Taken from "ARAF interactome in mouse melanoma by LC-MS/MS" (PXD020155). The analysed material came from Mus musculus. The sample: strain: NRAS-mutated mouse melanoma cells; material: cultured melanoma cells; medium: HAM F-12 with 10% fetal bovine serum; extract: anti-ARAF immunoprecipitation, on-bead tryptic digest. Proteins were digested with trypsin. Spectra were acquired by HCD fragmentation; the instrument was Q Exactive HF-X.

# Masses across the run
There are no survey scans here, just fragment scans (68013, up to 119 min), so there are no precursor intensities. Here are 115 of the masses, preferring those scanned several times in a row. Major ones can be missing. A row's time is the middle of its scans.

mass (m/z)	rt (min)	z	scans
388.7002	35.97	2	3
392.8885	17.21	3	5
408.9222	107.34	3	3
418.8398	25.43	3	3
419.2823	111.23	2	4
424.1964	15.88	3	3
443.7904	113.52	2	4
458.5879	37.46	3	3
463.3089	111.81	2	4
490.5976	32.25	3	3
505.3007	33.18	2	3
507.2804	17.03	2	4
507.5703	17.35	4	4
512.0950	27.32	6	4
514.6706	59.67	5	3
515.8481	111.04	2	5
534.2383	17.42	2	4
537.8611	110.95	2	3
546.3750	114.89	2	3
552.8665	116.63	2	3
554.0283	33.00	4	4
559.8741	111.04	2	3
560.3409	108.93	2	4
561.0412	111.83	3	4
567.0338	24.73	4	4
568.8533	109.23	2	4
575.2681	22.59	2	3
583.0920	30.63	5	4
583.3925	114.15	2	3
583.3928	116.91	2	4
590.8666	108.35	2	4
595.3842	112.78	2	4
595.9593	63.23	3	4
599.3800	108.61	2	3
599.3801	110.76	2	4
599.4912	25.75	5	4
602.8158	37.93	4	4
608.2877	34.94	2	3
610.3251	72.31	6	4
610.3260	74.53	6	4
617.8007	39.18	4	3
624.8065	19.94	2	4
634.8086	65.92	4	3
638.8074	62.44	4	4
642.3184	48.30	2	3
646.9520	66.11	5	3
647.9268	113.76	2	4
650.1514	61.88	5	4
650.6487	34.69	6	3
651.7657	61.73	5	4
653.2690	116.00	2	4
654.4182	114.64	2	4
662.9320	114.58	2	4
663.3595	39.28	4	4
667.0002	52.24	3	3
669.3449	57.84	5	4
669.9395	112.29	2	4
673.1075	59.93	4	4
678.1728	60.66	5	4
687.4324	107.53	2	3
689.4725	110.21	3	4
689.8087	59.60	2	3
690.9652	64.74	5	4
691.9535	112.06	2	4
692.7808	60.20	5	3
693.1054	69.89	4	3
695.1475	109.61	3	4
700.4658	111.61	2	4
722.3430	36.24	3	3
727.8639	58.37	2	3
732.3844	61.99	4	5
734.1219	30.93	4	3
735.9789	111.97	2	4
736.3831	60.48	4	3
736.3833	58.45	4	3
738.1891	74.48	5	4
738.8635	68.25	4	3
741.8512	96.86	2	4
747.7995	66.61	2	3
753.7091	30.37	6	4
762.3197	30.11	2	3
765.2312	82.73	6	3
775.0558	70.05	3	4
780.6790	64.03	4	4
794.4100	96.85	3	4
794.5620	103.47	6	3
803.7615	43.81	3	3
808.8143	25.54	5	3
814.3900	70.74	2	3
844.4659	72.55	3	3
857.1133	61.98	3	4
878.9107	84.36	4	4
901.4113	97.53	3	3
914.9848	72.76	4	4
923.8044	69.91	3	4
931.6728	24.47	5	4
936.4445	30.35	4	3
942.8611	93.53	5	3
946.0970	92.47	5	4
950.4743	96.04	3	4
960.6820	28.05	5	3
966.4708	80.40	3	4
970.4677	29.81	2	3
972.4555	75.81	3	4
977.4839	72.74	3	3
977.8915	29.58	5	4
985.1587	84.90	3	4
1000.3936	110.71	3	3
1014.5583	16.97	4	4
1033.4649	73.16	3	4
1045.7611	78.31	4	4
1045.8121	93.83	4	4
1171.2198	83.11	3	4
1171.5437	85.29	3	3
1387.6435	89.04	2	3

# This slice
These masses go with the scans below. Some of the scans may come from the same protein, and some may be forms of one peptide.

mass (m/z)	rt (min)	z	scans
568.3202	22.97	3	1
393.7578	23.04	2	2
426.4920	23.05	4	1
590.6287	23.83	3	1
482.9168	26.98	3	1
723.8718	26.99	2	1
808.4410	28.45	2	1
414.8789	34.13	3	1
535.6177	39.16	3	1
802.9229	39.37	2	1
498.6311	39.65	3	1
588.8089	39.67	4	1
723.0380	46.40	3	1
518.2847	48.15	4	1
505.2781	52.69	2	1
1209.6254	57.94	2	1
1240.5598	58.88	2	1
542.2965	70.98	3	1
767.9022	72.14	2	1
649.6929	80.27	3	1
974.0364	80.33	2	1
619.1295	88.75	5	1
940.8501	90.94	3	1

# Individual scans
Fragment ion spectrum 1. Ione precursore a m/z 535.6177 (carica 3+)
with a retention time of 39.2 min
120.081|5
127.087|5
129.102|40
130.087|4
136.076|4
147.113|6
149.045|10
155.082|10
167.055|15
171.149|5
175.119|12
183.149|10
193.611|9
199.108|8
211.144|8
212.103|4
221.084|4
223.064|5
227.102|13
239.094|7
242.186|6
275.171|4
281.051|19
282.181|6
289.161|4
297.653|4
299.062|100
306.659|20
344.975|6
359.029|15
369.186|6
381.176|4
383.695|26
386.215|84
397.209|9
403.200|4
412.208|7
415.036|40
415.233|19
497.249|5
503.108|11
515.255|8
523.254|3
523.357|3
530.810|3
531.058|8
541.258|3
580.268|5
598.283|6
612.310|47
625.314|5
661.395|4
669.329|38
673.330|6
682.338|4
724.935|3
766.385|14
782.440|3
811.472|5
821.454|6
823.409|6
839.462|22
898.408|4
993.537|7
Matched peaks:
* 127.087 = int. GP-CO
* 155.082 = int. GP
* 175.119 = y(1)+
* 183.149 = int. LP-CO
* 193.611 = y(4)++
* 199.108 = int. PE-CO
* 211.144 = int. LP
* 212.103 = int. GPG
* 227.102 = int. PE
* 242.186 = b(2)+
* 282.181 = int. PLA
* 289.161 = y(3)+
* 297.653 = y(6)-H2O++
* 306.659 = y(6)++
* 369.186 = y(4)-NH3+
* 381.176 = int. PGPE
* 383.695 = y(8)++
* 386.215 = y(4)+
* 397.209 = int. PLAD
* 403.200 = y(9)-H2O++
* 412.208 = y(9)++
* 497.249 = y(5)-H2O+
* 515.255 = y(5)+
* 523.357 = b(5)+
* 541.258 = int. PLADGS
* 612.310 = y(6)+
* 669.329 = y(7)+
* 673.330 = y(15)-H2O++
* 682.338 = y(15)++
* 766.385 = y(8)+
* 782.440 = b(8)+
* 811.472 = a(9)+
* 821.454 = b(9)-H2O+
* 823.409 = y(9)+
* 839.462 = b(9)+
* 993.537 = b(11)+
Call: KLPLADGSGPGPEPGGR [99%]
From: Calcineurin-binding protein cabin-1 (Cabin1, G3X8Q1)

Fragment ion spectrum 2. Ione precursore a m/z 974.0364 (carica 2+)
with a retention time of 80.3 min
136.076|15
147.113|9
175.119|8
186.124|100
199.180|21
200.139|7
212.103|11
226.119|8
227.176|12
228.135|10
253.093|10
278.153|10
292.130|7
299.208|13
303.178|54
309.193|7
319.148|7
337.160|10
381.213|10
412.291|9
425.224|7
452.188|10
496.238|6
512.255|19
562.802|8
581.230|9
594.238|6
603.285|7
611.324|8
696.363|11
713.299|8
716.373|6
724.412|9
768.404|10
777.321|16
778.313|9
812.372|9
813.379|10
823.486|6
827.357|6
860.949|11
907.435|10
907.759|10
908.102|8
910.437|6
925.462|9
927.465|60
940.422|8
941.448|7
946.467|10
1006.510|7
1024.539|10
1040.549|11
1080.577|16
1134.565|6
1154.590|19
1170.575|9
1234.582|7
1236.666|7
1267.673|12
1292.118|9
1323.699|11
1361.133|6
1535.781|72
Matched peaks:
* 147.113 = y(1)+
* 199.180 = a(2)+
* 227.176 = b(2)+
* 228.135 = int. VGA
* 278.153 = y(2)+
* 299.208 = int. LGK
* 412.291 = b(4)+
* 425.224 = y(3)+
* 512.255 = y(4)+
* 562.802 = b(12)++
* 611.324 = y(5)+
* 724.412 = y(6)+
* 823.486 = y(7)+
* 860.949 = y(17)++
* 1080.577 = y(10)+
* 1236.666 = y(12)+
* 1323.699 = y(13)+
* 1535.781 = y(15)+
Call: LLGKPDSGVGAEVLVSFMK [99%]
From: Calcineurin-binding protein cabin-1 (Cabin1, G3X8Q1)

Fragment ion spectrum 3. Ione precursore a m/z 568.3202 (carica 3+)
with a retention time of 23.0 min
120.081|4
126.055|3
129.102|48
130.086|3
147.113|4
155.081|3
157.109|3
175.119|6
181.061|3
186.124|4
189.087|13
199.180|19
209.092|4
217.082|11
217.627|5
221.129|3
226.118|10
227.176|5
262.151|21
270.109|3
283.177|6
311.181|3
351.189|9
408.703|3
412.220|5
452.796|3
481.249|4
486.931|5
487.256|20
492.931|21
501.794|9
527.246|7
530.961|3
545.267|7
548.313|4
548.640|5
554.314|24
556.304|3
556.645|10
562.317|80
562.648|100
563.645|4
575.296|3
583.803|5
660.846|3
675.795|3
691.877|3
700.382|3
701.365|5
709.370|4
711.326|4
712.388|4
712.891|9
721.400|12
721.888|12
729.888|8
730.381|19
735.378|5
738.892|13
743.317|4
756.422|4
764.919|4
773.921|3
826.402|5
Matched peaks:
* 155.081 = int. PG
* 157.109 = y(1)-H2O+
* 175.119 = y(1)+
* 189.087 = int. ES-CO
* 199.180 = a(2)+
* 217.082 = int. ES
* 227.176 = b(2)+
* 262.151 = y(2)+
* 311.181 = int. PGR
* 351.189 = y(6)++
* 408.703 = y(7)++
* 492.931 = y(13)+++
* 501.794 = b(9)++
* 545.267 = y(5)+
* 562.317 = precursor-H2O+++
* 562.648 = precursor-NH3+++
* 575.296 = y(10)-NH3++
* 583.803 = y(10)++
* 701.365 = y(6)+
* 712.388 = b(13)-H2O++
* 712.891 = b(13)-NH3++
* 721.400 = b(13)++
* 729.888 = y(13)-H2O++
* 730.381 = y(13)-NH3++
* 738.892 = y(13)++
* 756.422 = b(14)-NH3++
* 764.919 = b(14)++
Call: LLPGRPPRDRGPESR [99%]
From: Calcineurin-binding protein cabin-1 (Cabin1, G3X8Q1)

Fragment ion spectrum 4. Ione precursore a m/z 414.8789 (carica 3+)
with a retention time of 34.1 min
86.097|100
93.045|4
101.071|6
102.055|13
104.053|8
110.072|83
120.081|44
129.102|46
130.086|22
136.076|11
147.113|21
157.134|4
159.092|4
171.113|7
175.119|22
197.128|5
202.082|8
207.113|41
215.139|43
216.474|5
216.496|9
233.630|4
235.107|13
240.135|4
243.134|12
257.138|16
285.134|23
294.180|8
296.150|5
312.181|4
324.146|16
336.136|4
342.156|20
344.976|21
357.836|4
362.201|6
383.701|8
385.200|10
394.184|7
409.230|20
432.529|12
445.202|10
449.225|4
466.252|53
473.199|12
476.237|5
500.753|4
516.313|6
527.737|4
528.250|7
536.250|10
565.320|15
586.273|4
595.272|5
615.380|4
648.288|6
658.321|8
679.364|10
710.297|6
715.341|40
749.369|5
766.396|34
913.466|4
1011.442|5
Matched peaks:
* 86.097 = imm(L/I)
* 102.055 = imm(E)
* 110.072 = imm(H)
* 120.081 = imm(F)
* 175.119 = y(1)+
* 202.082 = int. SN
* 207.113 = int. SF-CO
* 215.139 = a(2)+
* 233.630 = y(4)++
* 235.107 = int. SF
* 243.134 = b(2)+
* 312.181 = y(2)+
* 383.701 = y(7)++
* 409.230 = y(3)+
* 449.225 = y(4)-NH3+
* 466.252 = y(4)+
* 500.753 = y(9)++
* 565.320 = y(5)+
* 679.364 = y(6)+
* 749.369 = y(7)-NH3+
* 766.396 = y(7)+
* 913.466 = y(8)+
Call: LESFSNVGPHR [99%]
From: Calcineurin-binding protein cabin-1 (Cabin1, G3X8Q1)

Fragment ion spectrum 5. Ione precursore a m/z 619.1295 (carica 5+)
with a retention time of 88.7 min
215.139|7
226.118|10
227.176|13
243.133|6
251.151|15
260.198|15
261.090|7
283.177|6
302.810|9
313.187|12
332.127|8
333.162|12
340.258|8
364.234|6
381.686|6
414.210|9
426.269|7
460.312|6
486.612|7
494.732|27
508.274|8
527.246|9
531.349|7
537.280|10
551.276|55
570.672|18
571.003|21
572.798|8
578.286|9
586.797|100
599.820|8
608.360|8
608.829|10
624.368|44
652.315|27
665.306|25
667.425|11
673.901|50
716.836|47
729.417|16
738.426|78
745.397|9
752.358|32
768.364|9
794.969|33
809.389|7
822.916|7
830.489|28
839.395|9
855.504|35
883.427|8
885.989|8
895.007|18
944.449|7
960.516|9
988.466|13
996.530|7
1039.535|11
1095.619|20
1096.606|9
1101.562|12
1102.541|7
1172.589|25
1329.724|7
Matched peaks:
* 215.139 = int. EL-CO
* 227.176 = int. IL
* 243.133 = int. EL
* 251.151 = b(2)+
* 260.198 = y(2)+
* 261.090 = int. ME
* 332.127 = int. AME
* 333.162 = b(5)++
* 381.686 = b(6)++
* 414.210 = b(3)+
* 460.312 = y(4)+
* 494.732 = b(8)++
* 508.274 = int. PPELA
* 531.349 = y(5)+
* 551.276 = b(4)+
* 578.286 = b(10)-NH3++
* 586.797 = b(10)++
* 624.368 = y(10)++
* 652.315 = b(11)++
* 665.306 = b(5)+
* 673.901 = y(11)++
* 716.836 = b(12)++
* 729.417 = y(12)-H2O++
* 738.426 = y(12)++
* 752.358 = b(13)++
* 794.969 = y(13)++
* 830.489 = y(14)++
* 885.989 = y(15)-H2O++
* 895.007 = y(15)++
* 960.516 = y(16)++
* 988.466 = b(8)+
* 1101.562 = b(9)+
* 1172.589 = b(10)+
Call: IHYHNPPELAMEALEVYFRLHASILK [99%]
From: Calcineurin-binding protein cabin-1 (Cabin1, G3X8Q1)

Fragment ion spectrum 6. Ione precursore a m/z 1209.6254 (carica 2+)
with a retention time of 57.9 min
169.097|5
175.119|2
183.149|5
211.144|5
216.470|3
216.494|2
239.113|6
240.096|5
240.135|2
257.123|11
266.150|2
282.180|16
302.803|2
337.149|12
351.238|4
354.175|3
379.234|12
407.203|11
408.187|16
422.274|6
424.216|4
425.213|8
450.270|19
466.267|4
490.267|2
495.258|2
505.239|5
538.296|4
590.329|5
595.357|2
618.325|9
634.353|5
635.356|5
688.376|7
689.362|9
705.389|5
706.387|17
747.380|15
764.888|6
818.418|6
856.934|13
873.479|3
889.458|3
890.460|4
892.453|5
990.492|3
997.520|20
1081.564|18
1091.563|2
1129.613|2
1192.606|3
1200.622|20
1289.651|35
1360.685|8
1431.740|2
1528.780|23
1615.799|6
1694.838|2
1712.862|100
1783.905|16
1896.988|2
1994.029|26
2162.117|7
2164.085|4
Matched peaks:
* 169.097 = int. PA
* 175.119 = y(1)+
* 183.149 = int. PL-CO
* 211.144 = int. PL
* 239.113 = b(2)-H2O+
* 240.096 = b(2)-NH3+
* 240.135 = int. PAA
* 257.123 = b(2)+
* 266.150 = int. PAP
* 282.180 = int. APL
* 337.149 = b(3)-NH3+
* 354.175 = b(3)+
* 379.234 = int. PAPL
* 407.203 = b(4)-H2O+
* 408.187 = b(4)-NH3+
* 424.216 = int. PSPAA
* 425.213 = b(4)+
* 450.270 = int. PAPLA
* 466.267 = int. PLAPS
* 505.239 = b(5)-NH3+
* 618.325 = b(6)-NH3+
* 635.356 = b(6)+
* 688.376 = b(7)-H2O+
* 689.362 = b(7)-NH3+
* 706.387 = b(7)+
* 747.380 = y(7)+
* 764.888 = y(16)++
* 818.418 = y(8)+
* 856.934 = y(18)++
* 889.458 = y(9)+
* 890.460 = b(9)+
* 892.453 = y(19)++
* 990.492 = y(10)+
* 997.520 = y(21)++
* 1081.564 = y(23)++
* 1091.563 = y(11)+
* 1129.613 = b(12)+
* 1192.606 = y(12)+
* 1200.622 = precursor-H2O++
* 1289.651 = y(13)+
* 1360.685 = y(14)+
* 1431.740 = y(15)+
* 1528.780 = y(16)+
* 1615.799 = y(17)+
* 1694.838 = y(18)-H2O+
* 1712.862 = y(18)+
* 1783.905 = y(19)+
* 1896.988 = y(20)+
* 1994.029 = y(21)+
* 2162.117 = y(23)+
Call: QQPAPLAPSPAAPTTTAAPTTMAAR [99%]
From: Calcineurin-binding protein cabin-1 (Cabin1, G3X8Q1)

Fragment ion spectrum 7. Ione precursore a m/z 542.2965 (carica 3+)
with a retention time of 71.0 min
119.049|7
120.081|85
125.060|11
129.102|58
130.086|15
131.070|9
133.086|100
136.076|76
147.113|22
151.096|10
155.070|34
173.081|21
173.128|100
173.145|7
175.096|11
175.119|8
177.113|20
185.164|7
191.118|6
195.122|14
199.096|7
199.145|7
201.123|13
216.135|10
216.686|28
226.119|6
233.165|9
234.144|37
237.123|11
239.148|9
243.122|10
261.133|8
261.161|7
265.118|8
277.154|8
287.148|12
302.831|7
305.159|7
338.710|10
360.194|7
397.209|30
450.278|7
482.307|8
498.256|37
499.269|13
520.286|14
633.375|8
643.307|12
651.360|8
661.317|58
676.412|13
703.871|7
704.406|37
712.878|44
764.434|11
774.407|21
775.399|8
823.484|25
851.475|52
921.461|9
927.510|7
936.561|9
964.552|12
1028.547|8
Matched peaks:
* 120.081 = imm(F)
* 129.102 = y(1)-H2O+
* 130.086 = y(1)-NH3+
* 136.076 = imm(Y)
* 147.113 = y(1)+
* 173.128 = a(2)+
* 201.123 = b(2)+
* 216.135 = y(2)-H2O+
* 233.165 = int. FL-CO
* 234.144 = y(2)+
* 237.123 = int. YT-CO
* 261.161 = int. FL
* 265.118 = int. YT
* 277.154 = int. LY
* 397.209 = y(3)+
* 498.256 = y(4)+
* 520.286 = b(4)+
* 633.375 = b(5)+
* 643.307 = y(5)-H2O+
* 661.317 = y(5)+
* 676.412 = a(6)+
* 703.871 = y(11)-H2O++
* 704.406 = b(6)+
* 712.878 = y(11)++
* 774.407 = y(6)+
* 823.484 = a(7)+
* 851.475 = b(7)+
* 921.461 = y(7)+
* 936.561 = a(8)+
* 964.552 = b(8)+
Call: SLYRLAFLYTYSK [99%]
From: Calcineurin-binding protein cabin-1 (Cabin1, G3X8Q1)

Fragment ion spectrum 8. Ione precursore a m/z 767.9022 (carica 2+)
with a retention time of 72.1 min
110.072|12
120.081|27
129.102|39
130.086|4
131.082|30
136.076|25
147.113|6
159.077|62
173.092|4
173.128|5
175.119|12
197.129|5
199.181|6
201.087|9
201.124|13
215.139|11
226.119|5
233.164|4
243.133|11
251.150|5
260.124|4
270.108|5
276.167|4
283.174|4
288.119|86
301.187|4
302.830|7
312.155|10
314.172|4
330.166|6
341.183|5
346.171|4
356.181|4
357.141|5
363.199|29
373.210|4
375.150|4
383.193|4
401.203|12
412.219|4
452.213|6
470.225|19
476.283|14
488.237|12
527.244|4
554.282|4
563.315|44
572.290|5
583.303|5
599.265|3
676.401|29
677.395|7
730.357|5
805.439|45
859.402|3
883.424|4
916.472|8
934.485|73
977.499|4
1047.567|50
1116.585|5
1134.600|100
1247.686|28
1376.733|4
Matched peaks:
* 131.082 = a(2)+
* 159.077 = b(2)+
* 173.092 = int. AE-CO
* 173.128 = int. LS-CO
* 175.119 = y(1)+
* 201.087 = int. AE
* 201.124 = int. LS
* 215.139 = int. EL-CO
* 243.133 = int. EL
* 260.124 = a(3)+
* 270.108 = b(3)-H2O+
* 276.167 = y(2)+
* 288.119 = b(3)+
* 312.155 = int. ELS-H2O
* 314.172 = int. AEL
* 330.166 = int. ELS
* 346.171 = y(3)-NH3+
* 363.199 = y(3)+
* 373.210 = a(4)+
* 383.193 = b(4)-H2O+
* 401.203 = b(4)+
* 470.225 = b(5)-H2O+
* 476.283 = y(4)+
* 488.237 = b(5)+
* 563.315 = y(5)+
* 583.303 = b(6)-H2O+
* 676.401 = y(6)+
* 730.357 = b(7)+
* 805.439 = y(7)+
* 859.402 = b(8)+
* 916.472 = y(8)-H2O+
* 934.485 = y(8)+
* 1047.567 = y(9)+
* 1116.585 = y(10)-H2O+
* 1134.600 = y(10)+
* 1247.686 = y(11)+
* 1376.733 = y(12)+
Call: SAELSLEELSISTR [99%]
From: Calcineurin-binding protein cabin-1 (Cabin1, G3X8Q1)

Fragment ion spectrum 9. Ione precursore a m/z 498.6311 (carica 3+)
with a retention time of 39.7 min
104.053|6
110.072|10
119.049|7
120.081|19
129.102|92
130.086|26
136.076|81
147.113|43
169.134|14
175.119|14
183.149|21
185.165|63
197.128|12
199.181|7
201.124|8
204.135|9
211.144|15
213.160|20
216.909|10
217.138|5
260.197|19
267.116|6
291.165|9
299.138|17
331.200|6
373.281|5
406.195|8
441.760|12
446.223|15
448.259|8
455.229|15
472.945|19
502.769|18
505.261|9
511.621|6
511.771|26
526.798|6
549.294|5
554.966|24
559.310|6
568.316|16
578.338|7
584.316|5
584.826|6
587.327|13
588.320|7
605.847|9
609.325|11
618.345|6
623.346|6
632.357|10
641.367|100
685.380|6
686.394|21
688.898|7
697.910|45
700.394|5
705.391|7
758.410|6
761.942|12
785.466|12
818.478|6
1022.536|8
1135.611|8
Matched peaks:
* 110.072 = imm(H)
* 129.102 = y(1)-H2O+
* 130.086 = y(1)-NH3+
* 147.113 = y(1)+
* 185.165 = a(2)+
* 213.160 = b(2)+
* 260.197 = y(2)+
* 373.281 = y(3)+
* 605.847 = y(10)++
* 632.357 = y(11)-H2O++
* 641.367 = y(11)++
* 688.898 = y(12)-H2O++
* 697.910 = y(12)++
Call: VLAQLRDHSTLLK [99%]
From: Calcineurin-binding protein cabin-1 (Cabin1, G3X8Q1)
Likely also present: TDSRDKPLKDVIIVDSGK/4 at m/z 497.28, with y(2)+ 204.135, y(3)+ 291.165, y(4)+ 406.195, y(5)+ 505.261, y(6)+ 618.345

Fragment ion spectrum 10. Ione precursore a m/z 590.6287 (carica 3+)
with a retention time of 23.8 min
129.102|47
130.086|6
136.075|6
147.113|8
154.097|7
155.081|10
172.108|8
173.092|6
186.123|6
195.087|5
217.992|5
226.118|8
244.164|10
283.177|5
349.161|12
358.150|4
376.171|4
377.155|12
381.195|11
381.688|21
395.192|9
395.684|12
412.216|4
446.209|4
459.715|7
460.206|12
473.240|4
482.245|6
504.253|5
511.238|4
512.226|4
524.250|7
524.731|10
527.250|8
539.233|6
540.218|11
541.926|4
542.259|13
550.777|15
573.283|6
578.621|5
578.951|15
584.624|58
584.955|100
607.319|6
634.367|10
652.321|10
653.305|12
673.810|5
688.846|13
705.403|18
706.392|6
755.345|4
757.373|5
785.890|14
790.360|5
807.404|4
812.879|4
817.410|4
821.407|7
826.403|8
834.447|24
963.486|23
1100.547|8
Matched peaks:
* 129.102 = y(1)-H2O+
* 130.086 = y(1)-NH3+
* 136.075 = imm(Y)
* 147.113 = y(1)+
* 172.108 = a(2)+
* 195.087 = int. GH
* 244.164 = y(2)+
* 358.150 = int. GHY
* 376.171 = b(4)-H2O+
* 377.155 = b(4)-NH3+
* 395.192 = b(7)-H2O++
* 395.684 = b(7)-NH3++
* 459.715 = b(8)-H2O++
* 460.206 = b(8)-NH3++
* 473.240 = y(8)-H2O++
* 482.245 = y(8)++
* 524.731 = b(9)-NH3++
* 539.233 = b(5)-H2O+
* 540.218 = b(5)-NH3+
* 542.259 = y(9)-NH3++
* 550.777 = y(9)++
* 584.624 = precursor-H2O+++
* 584.955 = precursor-NH3+++
* 607.319 = y(10)++
* 634.367 = y(5)+
* 652.321 = b(6)-H2O+
* 653.305 = b(6)-NH3+
* 673.810 = b(12)-NH3++
* 688.846 = y(11)++
* 705.403 = y(6)+
* 755.345 = b(13)-NH3++
* 757.373 = y(12)++
* 785.890 = y(13)++
* 790.360 = b(7)-NH3+
* 817.410 = y(7)-NH3+
* 821.407 = y(14)++
* 834.447 = y(7)+
* 963.486 = y(8)+
* 1100.547 = y(9)+
Call: QAGHYLHEEAARYPK [99%]
From: Calcineurin-binding protein cabin-1 (Cabin1, G3X8Q1)

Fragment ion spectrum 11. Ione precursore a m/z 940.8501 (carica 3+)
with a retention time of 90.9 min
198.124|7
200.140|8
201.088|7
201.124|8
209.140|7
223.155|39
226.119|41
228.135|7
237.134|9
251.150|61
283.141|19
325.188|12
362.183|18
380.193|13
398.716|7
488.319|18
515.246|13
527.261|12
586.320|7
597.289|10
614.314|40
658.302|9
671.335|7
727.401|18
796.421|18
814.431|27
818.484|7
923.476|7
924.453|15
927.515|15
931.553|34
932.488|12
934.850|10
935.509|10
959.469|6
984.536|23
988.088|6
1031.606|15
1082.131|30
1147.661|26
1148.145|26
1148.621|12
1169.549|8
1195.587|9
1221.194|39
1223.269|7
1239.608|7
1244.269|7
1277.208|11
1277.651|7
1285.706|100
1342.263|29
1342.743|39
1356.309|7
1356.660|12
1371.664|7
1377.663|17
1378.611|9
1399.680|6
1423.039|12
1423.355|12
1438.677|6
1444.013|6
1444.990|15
Matched peaks:
* 201.124 = int. SI
* 223.155 = a(2)+
* 251.150 = b(2)+
* 362.183 = b(3)-H2O+
* 380.193 = b(3)+
* 488.319 = y(4)+
* 527.261 = b(4)+
* 586.320 = y(5)-NH3+
* 658.302 = b(5)+
* 671.335 = b(11)++
* 931.553 = y(16)++
* 932.488 = b(16)++
* 934.850 = precursor-H2O+++
* 959.469 = b(8)+
* 988.088 = y(17)++
* 1031.606 = y(18)++
* 1082.131 = y(19)++
* 1147.661 = y(20)++
* 1221.194 = y(21)++
* 1277.208 = y(22)-NH3++
* 1285.706 = y(22)++
* 1342.263 = y(23)++
Call: HLEFMTSIPERPAQLLLLQDSLLR [99%]
From: Calcineurin-binding protein cabin-1 (Cabin1, G3X8Q1)

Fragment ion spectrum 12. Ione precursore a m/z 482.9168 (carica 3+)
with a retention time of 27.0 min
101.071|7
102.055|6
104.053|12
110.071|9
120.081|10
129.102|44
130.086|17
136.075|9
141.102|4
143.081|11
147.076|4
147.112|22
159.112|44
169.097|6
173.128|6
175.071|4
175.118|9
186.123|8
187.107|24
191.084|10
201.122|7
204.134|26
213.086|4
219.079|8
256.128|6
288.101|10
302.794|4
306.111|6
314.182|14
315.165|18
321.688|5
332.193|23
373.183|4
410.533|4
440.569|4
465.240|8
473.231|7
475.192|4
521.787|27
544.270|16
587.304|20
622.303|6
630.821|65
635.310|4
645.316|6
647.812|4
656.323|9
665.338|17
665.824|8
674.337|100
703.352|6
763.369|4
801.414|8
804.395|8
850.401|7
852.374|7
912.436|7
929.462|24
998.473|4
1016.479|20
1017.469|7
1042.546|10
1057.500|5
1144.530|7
Matched peaks:
* 101.071 = imm(Q)
* 104.053 = imm(M)
* 129.102 = y(1)-H2O+
* 130.086 = y(1)-NH3+
* 147.076 = int. SS-CO
* 147.112 = y(1)+
* 159.112 = a(2)+
* 169.097 = b(2)-H2O+
* 175.071 = int. SS
* 186.123 = y(2)-H2O+
* 187.107 = b(2)+
* 191.084 = int. SM-CO
* 204.134 = y(2)+
* 213.086 = int. PD
* 219.079 = int. SM
* 256.128 = b(3)-H2O+
* 288.101 = int. SSM-H2O
* 306.111 = int. SSM
* 314.182 = y(3)-H2O+
* 315.165 = y(3)-NH3+
* 332.193 = y(3)+
* 465.240 = y(8)++
* 521.787 = y(9)++
* 544.270 = y(5)+
* 587.304 = y(10)++
* 622.303 = b(11)++
* 630.821 = y(11)++
* 645.316 = y(6)+
* 665.338 = y(12)-H2O++
* 665.824 = y(12)-NH3++
* 674.337 = y(12)++
* 801.414 = y(7)+
* 912.436 = y(8)-NH3+
* 929.462 = y(8)+
* 1042.546 = y(9)+
Call: VSSMLQRTPDQGK [99%]
From: Calcineurin-binding protein cabin-1 (Cabin1, G3X8Q1)

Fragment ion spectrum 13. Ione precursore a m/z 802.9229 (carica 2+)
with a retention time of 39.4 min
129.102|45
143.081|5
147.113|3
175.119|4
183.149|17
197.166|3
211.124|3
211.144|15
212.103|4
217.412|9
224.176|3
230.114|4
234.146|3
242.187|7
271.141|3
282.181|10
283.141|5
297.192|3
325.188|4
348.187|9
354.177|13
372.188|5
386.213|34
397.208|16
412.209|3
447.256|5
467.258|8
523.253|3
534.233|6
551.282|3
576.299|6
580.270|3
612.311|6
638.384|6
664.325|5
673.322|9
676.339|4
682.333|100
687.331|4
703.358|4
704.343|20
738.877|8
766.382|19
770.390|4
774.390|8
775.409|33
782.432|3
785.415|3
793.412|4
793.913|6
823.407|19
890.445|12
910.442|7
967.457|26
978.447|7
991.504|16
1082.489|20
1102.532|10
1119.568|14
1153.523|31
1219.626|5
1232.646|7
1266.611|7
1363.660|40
Same neutral mass as scan 1, in a different charge state and at about the same time. The peaks in common include scan 1's b(8)+, y(1)+, y(4)+, y(6)+, y(8)+, y(9)+, y(9)++ and y(15)++.
Matched peaks:
* 175.119 = y(1)+
* 183.149 = int. LP-CO
* 211.144 = int. LP
* 212.103 = int. GPG
* 224.176 = b(2)-H2O+
* 242.187 = b(2)+
* 282.181 = int. PLA
* 386.213 = y(4)+
* 397.208 = int. PLAD
* 412.209 = y(9)++
* 612.311 = y(6)+
* 638.384 = b(6)+
* 673.322 = y(15)-H2O++
* 682.333 = y(15)++
* 738.877 = y(16)++
* 766.382 = y(8)+
* 782.432 = b(8)+
* 793.913 = precursor-H2O++
* 823.407 = y(9)+
* 910.442 = y(10)+
* 967.457 = y(11)+
* 1082.489 = y(12)+
* 1153.523 = y(13)+
* 1219.626 = b(13)+
* 1266.611 = y(14)+
* 1363.660 = y(15)+
Call: KLPLADGSGPGPEPGGR [99%]
From: Calcineurin-binding protein cabin-1 (Cabin1, G3X8Q1)

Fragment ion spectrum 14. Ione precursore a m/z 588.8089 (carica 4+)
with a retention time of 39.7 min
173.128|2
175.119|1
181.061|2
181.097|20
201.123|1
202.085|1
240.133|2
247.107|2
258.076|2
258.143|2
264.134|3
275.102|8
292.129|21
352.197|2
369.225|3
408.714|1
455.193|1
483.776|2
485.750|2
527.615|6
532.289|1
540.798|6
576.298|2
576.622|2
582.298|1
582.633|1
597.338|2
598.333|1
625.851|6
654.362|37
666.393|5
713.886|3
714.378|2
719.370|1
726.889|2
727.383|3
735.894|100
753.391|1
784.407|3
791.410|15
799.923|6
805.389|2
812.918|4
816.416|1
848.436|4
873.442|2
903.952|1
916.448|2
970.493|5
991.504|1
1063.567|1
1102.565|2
Matched peaks:
* 173.128 = a(2)+
* 201.123 = b(2)+
* 240.133 = b(3)-H2O+
* 258.143 = b(3)+
* 408.714 = y(7)++
* 485.750 = y(9)++
* 719.370 = y(6)+
* 784.407 = y(15)++
* 812.918 = y(16)++
* 816.416 = y(7)+
* 848.436 = y(17)++
* 873.442 = y(8)+
* 903.952 = y(18)-NH3++
* 970.493 = y(9)+
* 991.504 = y(20)++
Call: LSGLSAQAGPSGKDLPGPTEERGK [90%]
From: Calcineurin-binding protein cabin-1 (Cabin1, G3X8Q1)

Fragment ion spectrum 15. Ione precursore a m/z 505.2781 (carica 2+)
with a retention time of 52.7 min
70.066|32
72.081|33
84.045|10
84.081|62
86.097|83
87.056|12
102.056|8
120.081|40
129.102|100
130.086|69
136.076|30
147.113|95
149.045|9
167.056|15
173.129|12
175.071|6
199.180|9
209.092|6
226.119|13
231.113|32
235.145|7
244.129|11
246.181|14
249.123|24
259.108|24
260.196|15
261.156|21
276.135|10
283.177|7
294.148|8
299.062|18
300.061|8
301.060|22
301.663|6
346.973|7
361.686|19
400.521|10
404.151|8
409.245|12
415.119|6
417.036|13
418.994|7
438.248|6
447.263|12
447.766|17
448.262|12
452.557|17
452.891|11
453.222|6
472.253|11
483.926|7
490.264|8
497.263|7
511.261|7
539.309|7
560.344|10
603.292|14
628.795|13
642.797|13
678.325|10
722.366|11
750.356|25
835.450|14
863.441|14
Matched peaks:
* 84.081 = imm(K-NH3)
* 86.097 = imm(L/I)
* 120.081 = imm(F)
* 129.102 = y(1)-H2O+
* 130.086 = y(1)-NH3+
* 147.113 = y(1)+
* 175.071 = a(2)+
* 260.196 = y(2)+
* 447.766 = y(7)++
* 472.253 = b(4)+
* 603.292 = b(5)+
* 722.366 = a(6)+
* 750.356 = b(6)+
* 835.450 = a(7)+
* 863.441 = b(7)+
Call: DSLRMFLK [98%]
From: Calcineurin-binding protein cabin-1 (Cabin1, G3X8Q1)

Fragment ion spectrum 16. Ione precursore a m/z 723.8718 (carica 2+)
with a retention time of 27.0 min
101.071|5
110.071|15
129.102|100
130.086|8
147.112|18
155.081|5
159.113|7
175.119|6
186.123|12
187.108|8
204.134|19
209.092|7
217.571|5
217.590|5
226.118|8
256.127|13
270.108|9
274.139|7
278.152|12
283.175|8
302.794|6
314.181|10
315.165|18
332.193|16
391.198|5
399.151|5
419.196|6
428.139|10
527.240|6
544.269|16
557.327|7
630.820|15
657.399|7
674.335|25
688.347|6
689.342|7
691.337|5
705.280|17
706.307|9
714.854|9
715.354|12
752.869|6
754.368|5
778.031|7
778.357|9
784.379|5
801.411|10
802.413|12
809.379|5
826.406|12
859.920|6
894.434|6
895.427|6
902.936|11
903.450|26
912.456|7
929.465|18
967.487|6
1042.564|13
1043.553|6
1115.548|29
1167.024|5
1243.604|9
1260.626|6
The same neutral mass as scan 12, at another charge and at about the same time. Recurring here: that scan's y(2)+, y(3)+, y(5)+, y(7)+, y(8)+, y(9)+, y(11)++ and y(12)++.
Matched peaks:
* 101.071 = imm(Q)
* 129.102 = y(1)-H2O+
* 130.086 = y(1)-NH3+
* 147.112 = y(1)+
* 159.113 = a(2)+
* 186.123 = y(2)-H2O+
* 187.108 = b(2)+
* 204.134 = y(2)+
* 256.127 = b(3)-H2O+
* 274.139 = b(3)+
* 314.181 = y(3)-H2O+
* 315.165 = y(3)-NH3+
* 332.193 = y(3)+
* 419.196 = int. SSML
* 527.240 = y(5)-NH3+
* 544.269 = y(5)+
* 630.820 = y(11)++
* 674.335 = y(12)++
* 714.854 = precursor-H2O++
* 715.354 = precursor-NH3++
* 801.411 = y(7)+
* 802.413 = b(7)+
* 912.456 = y(8)-NH3+
* 929.465 = y(8)+
* 1042.564 = y(9)+
* 1115.548 = b(10)+
* 1243.604 = b(11)+
* 1260.626 = y(11)+
Call: VSSMLQRTPDQGK [99%]
From: Calcineurin-binding protein cabin-1 (Cabin1, G3X8Q1)

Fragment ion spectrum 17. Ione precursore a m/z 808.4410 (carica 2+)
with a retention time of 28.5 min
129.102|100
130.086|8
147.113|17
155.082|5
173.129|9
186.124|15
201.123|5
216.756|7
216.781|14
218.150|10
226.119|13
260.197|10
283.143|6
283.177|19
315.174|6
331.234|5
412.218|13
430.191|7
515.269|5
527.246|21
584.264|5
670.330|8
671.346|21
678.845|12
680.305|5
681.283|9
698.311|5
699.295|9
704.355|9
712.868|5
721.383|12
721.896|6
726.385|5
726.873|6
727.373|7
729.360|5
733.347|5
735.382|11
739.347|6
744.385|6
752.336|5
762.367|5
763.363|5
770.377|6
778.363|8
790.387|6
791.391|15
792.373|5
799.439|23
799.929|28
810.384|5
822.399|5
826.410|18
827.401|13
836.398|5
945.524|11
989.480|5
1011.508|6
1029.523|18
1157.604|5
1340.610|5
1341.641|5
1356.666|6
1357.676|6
Matched peaks:
* 129.102 = y(1)-H2O+
* 130.086 = y(1)-NH3+
* 147.113 = y(1)+
* 260.197 = y(2)+
* 315.174 = b(3)+
* 670.330 = b(12)-NH3++
* 671.346 = b(6)+
* 678.845 = b(12)++
* 704.355 = y(6)+
* 726.385 = b(13)-H2O++
* 726.873 = b(13)-NH3++
* 727.373 = b(13)-NH3++ M+1
* 735.382 = b(13)++
* 799.439 = b(7)+
* 799.929 = precursor-NH3++
* 945.524 = y(8)+
* 1356.666 = b(12)+
* 1357.676 = b(12)+ M+1
Call: ASRIQDKLNSNELK [90%]
From: Calcineurin-binding protein cabin-1 (Cabin1, G3X8Q1)

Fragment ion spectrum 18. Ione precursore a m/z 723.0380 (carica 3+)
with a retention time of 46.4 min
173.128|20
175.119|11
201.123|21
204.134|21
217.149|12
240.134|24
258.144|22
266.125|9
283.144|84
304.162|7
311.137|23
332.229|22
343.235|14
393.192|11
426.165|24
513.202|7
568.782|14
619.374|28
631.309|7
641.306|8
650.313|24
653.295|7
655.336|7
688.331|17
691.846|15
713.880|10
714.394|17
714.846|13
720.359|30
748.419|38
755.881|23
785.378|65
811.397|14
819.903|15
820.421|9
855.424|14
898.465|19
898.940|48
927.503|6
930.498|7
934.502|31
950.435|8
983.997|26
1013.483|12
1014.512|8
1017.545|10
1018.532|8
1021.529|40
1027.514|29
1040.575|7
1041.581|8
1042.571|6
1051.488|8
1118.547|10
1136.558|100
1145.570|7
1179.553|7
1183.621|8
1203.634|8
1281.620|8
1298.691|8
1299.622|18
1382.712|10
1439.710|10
Against scan 14, the neutral mass is about 185.11 Da lighter. The peaks in common include that scan's b(2)+ and b(3)+. Shifted by that mass, divided by the ion's charge: scan 14's y(7)+ to 631.309 (y(5)+ here), y(8)+ to 688.331 (y(6)+ here), y(9)+ to 785.378 (y(7)+ here), y(9)++ to 393.192 (y(7)++ here), y(15)++ to 691.846 (y(13)++ here).
Matched peaks:
* 173.128 = a(2)+
* 175.119 = y(1)+
* 201.123 = b(2)+
* 240.134 = b(3)-H2O+
* 258.144 = b(3)+
* 304.162 = y(2)+
* 393.192 = y(7)++
* 631.309 = y(5)+
* 688.331 = y(6)+
* 691.846 = y(13)++
* 720.359 = y(14)++
* 755.881 = y(15)++
* 785.378 = y(7)+
* 811.397 = y(16)-NH3++
* 819.903 = y(16)++
* 855.424 = y(17)++
* 898.465 = y(8)+
* 898.940 = y(18)++
* 983.997 = y(20)++
* 1013.483 = y(9)+
* 1027.514 = y(21)++
* 1382.712 = b(15)+
* 1439.710 = y(14)+
Call: LSGLSAQAGPSGKDLPGPTEER [99%]
From: Calcineurin-binding protein cabin-1 (Cabin1, G3X8Q1)

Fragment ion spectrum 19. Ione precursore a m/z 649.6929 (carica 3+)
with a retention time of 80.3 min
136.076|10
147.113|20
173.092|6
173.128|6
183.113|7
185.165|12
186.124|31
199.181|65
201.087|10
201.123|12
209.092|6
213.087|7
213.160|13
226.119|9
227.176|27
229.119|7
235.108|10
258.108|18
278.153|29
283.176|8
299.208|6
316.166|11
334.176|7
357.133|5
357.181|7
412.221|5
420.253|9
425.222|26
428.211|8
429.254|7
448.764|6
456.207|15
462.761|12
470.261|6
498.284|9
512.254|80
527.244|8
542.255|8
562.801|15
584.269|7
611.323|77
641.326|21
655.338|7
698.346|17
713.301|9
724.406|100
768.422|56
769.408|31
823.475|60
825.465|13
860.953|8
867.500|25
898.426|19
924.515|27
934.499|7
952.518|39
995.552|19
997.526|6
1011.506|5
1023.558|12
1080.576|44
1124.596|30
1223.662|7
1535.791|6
The same neutral mass as scan 2, at another charge and at about the same time. Recurring here: scan 2's y(3)+, y(4)+, y(5)+, y(6)+, y(7)+, y(10)+, y(15)+ and y(17)++.
Matched peaks:
* 147.113 = y(1)+
* 173.092 = int. AE-CO
* 185.165 = int. VL-CO
* 186.124 = int. GK
* 199.181 = a(2)+
* 201.087 = int. AE
* 201.123 = int. EV-CO
* 213.087 = int. PD
* 213.160 = int. VL
* 227.176 = b(2)+
* 229.119 = int. EV
* 235.108 = int. SF
* 258.108 = int. GAE
* 278.153 = y(2)+
* 283.176 = int. GKP
* 299.208 = int. LGK
* 316.166 = int. VSF-H2O
* 334.176 = int. VSF
* 425.222 = y(3)+
* 428.211 = int. KPDS
* 456.207 = int. PDSGV
* 462.761 = b(10)++
* 498.284 = b(11)++
* 512.254 = y(4)+
* 562.801 = b(12)++
* 611.323 = y(5)+
* 724.406 = y(6)+
* 768.422 = b(8)+
* 823.475 = y(7)+
* 860.953 = y(17)++
* 867.500 = b(9)+
* 924.515 = b(10)+
* 934.499 = y(8)-H2O+
* 952.518 = y(8)+
* 995.552 = b(11)+
* 1023.558 = y(9)+
* 1080.576 = y(10)+
* 1124.596 = b(12)+
* 1223.662 = b(13)+
* 1535.791 = y(15)+
Call: LLGKPDSGVGAEVLVSFMK [99%]
From: Calcineurin-binding protein cabin-1 (Cabin1, G3X8Q1)

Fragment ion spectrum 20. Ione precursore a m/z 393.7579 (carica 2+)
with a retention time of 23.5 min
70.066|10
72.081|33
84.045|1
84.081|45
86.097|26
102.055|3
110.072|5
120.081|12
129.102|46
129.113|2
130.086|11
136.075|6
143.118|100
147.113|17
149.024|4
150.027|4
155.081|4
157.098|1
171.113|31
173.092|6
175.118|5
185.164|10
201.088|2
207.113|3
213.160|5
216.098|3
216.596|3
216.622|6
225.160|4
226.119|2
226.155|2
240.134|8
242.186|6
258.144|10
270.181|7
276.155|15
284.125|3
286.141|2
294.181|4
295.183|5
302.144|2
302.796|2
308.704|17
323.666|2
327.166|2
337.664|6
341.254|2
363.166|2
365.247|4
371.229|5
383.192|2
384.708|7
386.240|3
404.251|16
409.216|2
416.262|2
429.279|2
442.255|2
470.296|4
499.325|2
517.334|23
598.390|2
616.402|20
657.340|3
Matched peaks:
* 72.081 = imm(V)
* 84.045 = imm(E-H2O)
* 84.081 = imm(K-NH3)
* 86.097 = imm(L/I)
* 102.055 = imm(E)
* 129.102 = y(1)-H2O+
* 130.086 = y(1)-NH3+
* 143.118 = a(2)+
* 147.113 = y(1)+
* 171.113 = b(2)+
* 185.164 = int. LV-CO
* 213.160 = int. LV
* 242.186 = a(3)+
* 258.144 = y(2)-H2O+
* 270.181 = b(3)+
* 276.155 = y(2)+
* 308.704 = y(5)++
* 341.254 = int. VLK
* 365.247 = y(6)++
* 371.229 = int. LKE
* 386.240 = y(3)-H2O+
* 404.251 = y(3)+
* 470.296 = int. VLKE
* 499.325 = y(4)-H2O+
* 517.334 = y(4)+
* 598.390 = y(5)-H2O+
* 616.402 = y(5)+
Call: GLVLKEK [99%]
From: Calcineurin-binding protein cabin-1 (Cabin1, G3X8Q1)

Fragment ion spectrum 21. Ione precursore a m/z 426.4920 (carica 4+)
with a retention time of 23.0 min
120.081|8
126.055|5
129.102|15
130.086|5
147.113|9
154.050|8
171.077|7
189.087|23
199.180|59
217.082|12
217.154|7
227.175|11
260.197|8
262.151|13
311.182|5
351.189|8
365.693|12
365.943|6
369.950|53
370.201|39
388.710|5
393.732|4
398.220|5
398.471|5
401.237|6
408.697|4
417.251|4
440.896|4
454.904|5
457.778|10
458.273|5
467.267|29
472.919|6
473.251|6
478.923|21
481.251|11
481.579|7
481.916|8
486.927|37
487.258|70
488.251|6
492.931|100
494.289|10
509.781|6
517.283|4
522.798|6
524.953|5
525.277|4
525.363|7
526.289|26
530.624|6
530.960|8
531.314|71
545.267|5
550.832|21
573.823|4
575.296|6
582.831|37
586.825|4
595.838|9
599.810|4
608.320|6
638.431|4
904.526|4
Same neutral mass as scan 3, in a different charge state and at about the same time. The peaks in common include scan 3's b(2)+, y(2)+, y(5)+, y(6)++, y(7)++ and y(13)+++.
Matched peaks:
* 199.180 = a(2)+
* 227.175 = b(2)+
* 262.151 = y(2)+
* 311.182 = int. PGR
* 351.189 = y(6)++
* 369.950 = y(13)++++
* 370.201 = y(13)++++ M+1
* 398.220 = y(14)++++
* 398.471 = y(14)++++ M+1
* 408.697 = y(7)++
* 488.251 = y(4)+
* 492.931 = y(13)+++
* 530.624 = y(14)+++
* 530.960 = y(14)+++ M+1
* 545.267 = y(5)+
* 575.296 = y(10)-NH3++
Call: LLPGRPPRDRGPESR [99%]
From: Calcineurin-binding protein cabin-1 (Cabin1, G3X8Q1)

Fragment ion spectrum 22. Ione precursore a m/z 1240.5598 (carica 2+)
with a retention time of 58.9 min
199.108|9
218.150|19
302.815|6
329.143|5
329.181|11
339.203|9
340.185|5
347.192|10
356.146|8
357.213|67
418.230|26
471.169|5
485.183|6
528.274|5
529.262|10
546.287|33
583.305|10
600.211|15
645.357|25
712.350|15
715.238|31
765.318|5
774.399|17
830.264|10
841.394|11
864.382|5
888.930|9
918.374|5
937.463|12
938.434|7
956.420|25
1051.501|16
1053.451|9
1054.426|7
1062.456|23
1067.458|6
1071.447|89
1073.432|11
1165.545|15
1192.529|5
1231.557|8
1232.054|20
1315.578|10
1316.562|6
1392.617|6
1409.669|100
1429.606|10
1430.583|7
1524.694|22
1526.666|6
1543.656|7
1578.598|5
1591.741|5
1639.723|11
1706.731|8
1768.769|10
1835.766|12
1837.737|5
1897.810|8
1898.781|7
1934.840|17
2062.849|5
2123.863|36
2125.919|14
Matched peaks:
* 218.150 = y(2)+
* 329.143 = int. QAE
* 329.181 = y(3)-H2O+
* 339.203 = b(3)-H2O+
* 340.185 = b(3)-NH3+
* 347.192 = y(3)+
* 356.146 = int. PEE
* 357.213 = b(3)+
* 418.230 = y(4)+
* 471.169 = int. DPEE
* 528.274 = y(5)-H2O+
* 529.262 = y(5)-NH3+
* 546.287 = y(5)+
* 583.305 = b(5)+
* 600.211 = int. PEEED
* 645.357 = y(6)+
* 712.350 = b(6)+
* 715.238 = int. PEEEDD
* 765.318 = int. PFNNYE
* 774.399 = y(7)+
* 841.394 = b(7)+
* 937.463 = y(8)+
* 956.420 = b(8)+
* 1051.501 = y(9)+
* 1054.426 = b(9)-NH3+
* 1062.456 = y(18)++
* 1067.458 = b(18)++
* 1071.447 = b(9)+
* 1165.545 = y(10)+
* 1231.557 = precursor-H2O++
* 1232.054 = precursor-NH3++
* 1315.578 = b(11)+
* 1409.669 = y(12)+
* 1429.606 = b(12)+
* 1524.694 = y(13)+
* 1543.656 = b(13)+
* 1639.723 = y(14)+
* 1706.731 = b(14)+
* 1768.769 = y(15)+
* 1835.766 = b(15)+
* 1897.810 = y(16)+
* 1934.840 = b(16)+
Call: KLDPEEEDDPFNNYEVQAEAK [99%]
From: Calcineurin-binding protein cabin-1 (Cabin1, G3X8Q1)

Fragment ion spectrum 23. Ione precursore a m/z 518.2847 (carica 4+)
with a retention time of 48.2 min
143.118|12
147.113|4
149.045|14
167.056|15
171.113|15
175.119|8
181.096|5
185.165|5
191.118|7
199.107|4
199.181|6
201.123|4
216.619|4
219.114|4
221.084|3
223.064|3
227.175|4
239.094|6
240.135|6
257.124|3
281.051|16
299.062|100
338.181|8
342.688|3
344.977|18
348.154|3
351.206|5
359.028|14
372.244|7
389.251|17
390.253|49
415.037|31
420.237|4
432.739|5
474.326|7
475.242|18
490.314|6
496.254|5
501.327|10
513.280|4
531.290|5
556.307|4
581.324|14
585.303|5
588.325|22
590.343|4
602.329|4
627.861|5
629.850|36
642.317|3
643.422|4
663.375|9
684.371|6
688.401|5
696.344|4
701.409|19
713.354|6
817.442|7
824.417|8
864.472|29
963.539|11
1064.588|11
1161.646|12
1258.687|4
Matched peaks:
* 143.118 = a(2)+
* 171.113 = b(2)+
* 175.119 = y(1)+
* 338.181 = y(2)+
* 342.688 = b(6)++
* 351.206 = y(5)++
* 420.237 = y(10)+++
* 432.739 = y(6)++
* 475.242 = y(3)+
* 513.280 = int. KQQQ
* 556.307 = b(5)+
* 581.324 = y(9)++
* 588.325 = y(4)+
* 629.850 = y(10)++
* 684.371 = b(6)+
* 701.409 = y(5)+
* 864.472 = y(6)+
* 963.539 = y(7)+
* 1064.588 = y(8)+
* 1161.646 = y(9)+
* 1258.687 = y(10)+
Call: VAEKQQQPPTVYLLHYR [99%]
From: Calcineurin-binding protein cabin-1 (Cabin1, G3X8Q1)

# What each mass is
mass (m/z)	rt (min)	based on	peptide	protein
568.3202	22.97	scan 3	LLPGRPPRDRGPESR	Cabin1
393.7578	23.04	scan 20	GLVLKEK	Cabin1
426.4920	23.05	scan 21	LLPGRPPRDRGPESR	Cabin1
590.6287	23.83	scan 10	QAGHYLHEEAARYPK	Cabin1
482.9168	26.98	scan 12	VSSMLQRTPDQGK	Cabin1
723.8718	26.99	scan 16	VSSMLQRTPDQGK	Cabin1
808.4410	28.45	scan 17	ASRIQDKLNSNELK	Cabin1
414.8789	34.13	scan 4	LESFSNVGPHR	Cabin1
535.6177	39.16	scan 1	KLPLADGSGPGPEPGGR	Cabin1
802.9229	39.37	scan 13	KLPLADGSGPGPEPGGR	Cabin1
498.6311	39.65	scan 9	VLAQLRDHSTLLK	Cabin1
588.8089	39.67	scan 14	LSGLSAQAGPSGKDLPGPTEERGK	Cabin1
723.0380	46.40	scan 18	LSGLSAQAGPSGKDLPGPTEER	Cabin1
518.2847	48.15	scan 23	VAEKQQQPPTVYLLHYR	Cabin1
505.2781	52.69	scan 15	DSLRMFLK	Cabin1
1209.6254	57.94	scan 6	QQPAPLAPSPAAPTTTAAPTTMAAR	Cabin1
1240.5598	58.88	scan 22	KLDPEEEDDPFNNYEVQAEAK	Cabin1
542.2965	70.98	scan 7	SLYRLAFLYTYSK	Cabin1
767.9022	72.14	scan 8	SAELSLEELSISTR	Cabin1
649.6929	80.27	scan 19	LLGKPDSGVGAEVLVSFMK	Cabin1
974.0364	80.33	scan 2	LLGKPDSGVGAEVLVSFMK	Cabin1
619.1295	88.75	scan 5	IHYHNPPELAMEALEVYFRLHASILK	Cabin1
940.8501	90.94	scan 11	HLEFMTSIPERPAQLLLLQDSLLR	Cabin1

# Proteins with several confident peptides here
- Scans 1, 2, 3, 4, 5, 6, 7, 8, 9, 10, 11, 12, 13, 14, 15, 16, 17, 18, 19, 20, 21, 22 and 23: 19 peptides of Calcineurin-binding protein cabin-1 (Cabin1, G3X8Q1). These scans cover residues 194-200, 211-218, 424-455, 726-749, 1100-1113, 1215-1246, 1248-1292, 1412-1435, 1529-1541, 1612-1637, 1708-1724 and 1779-1832 of its 2187 residues.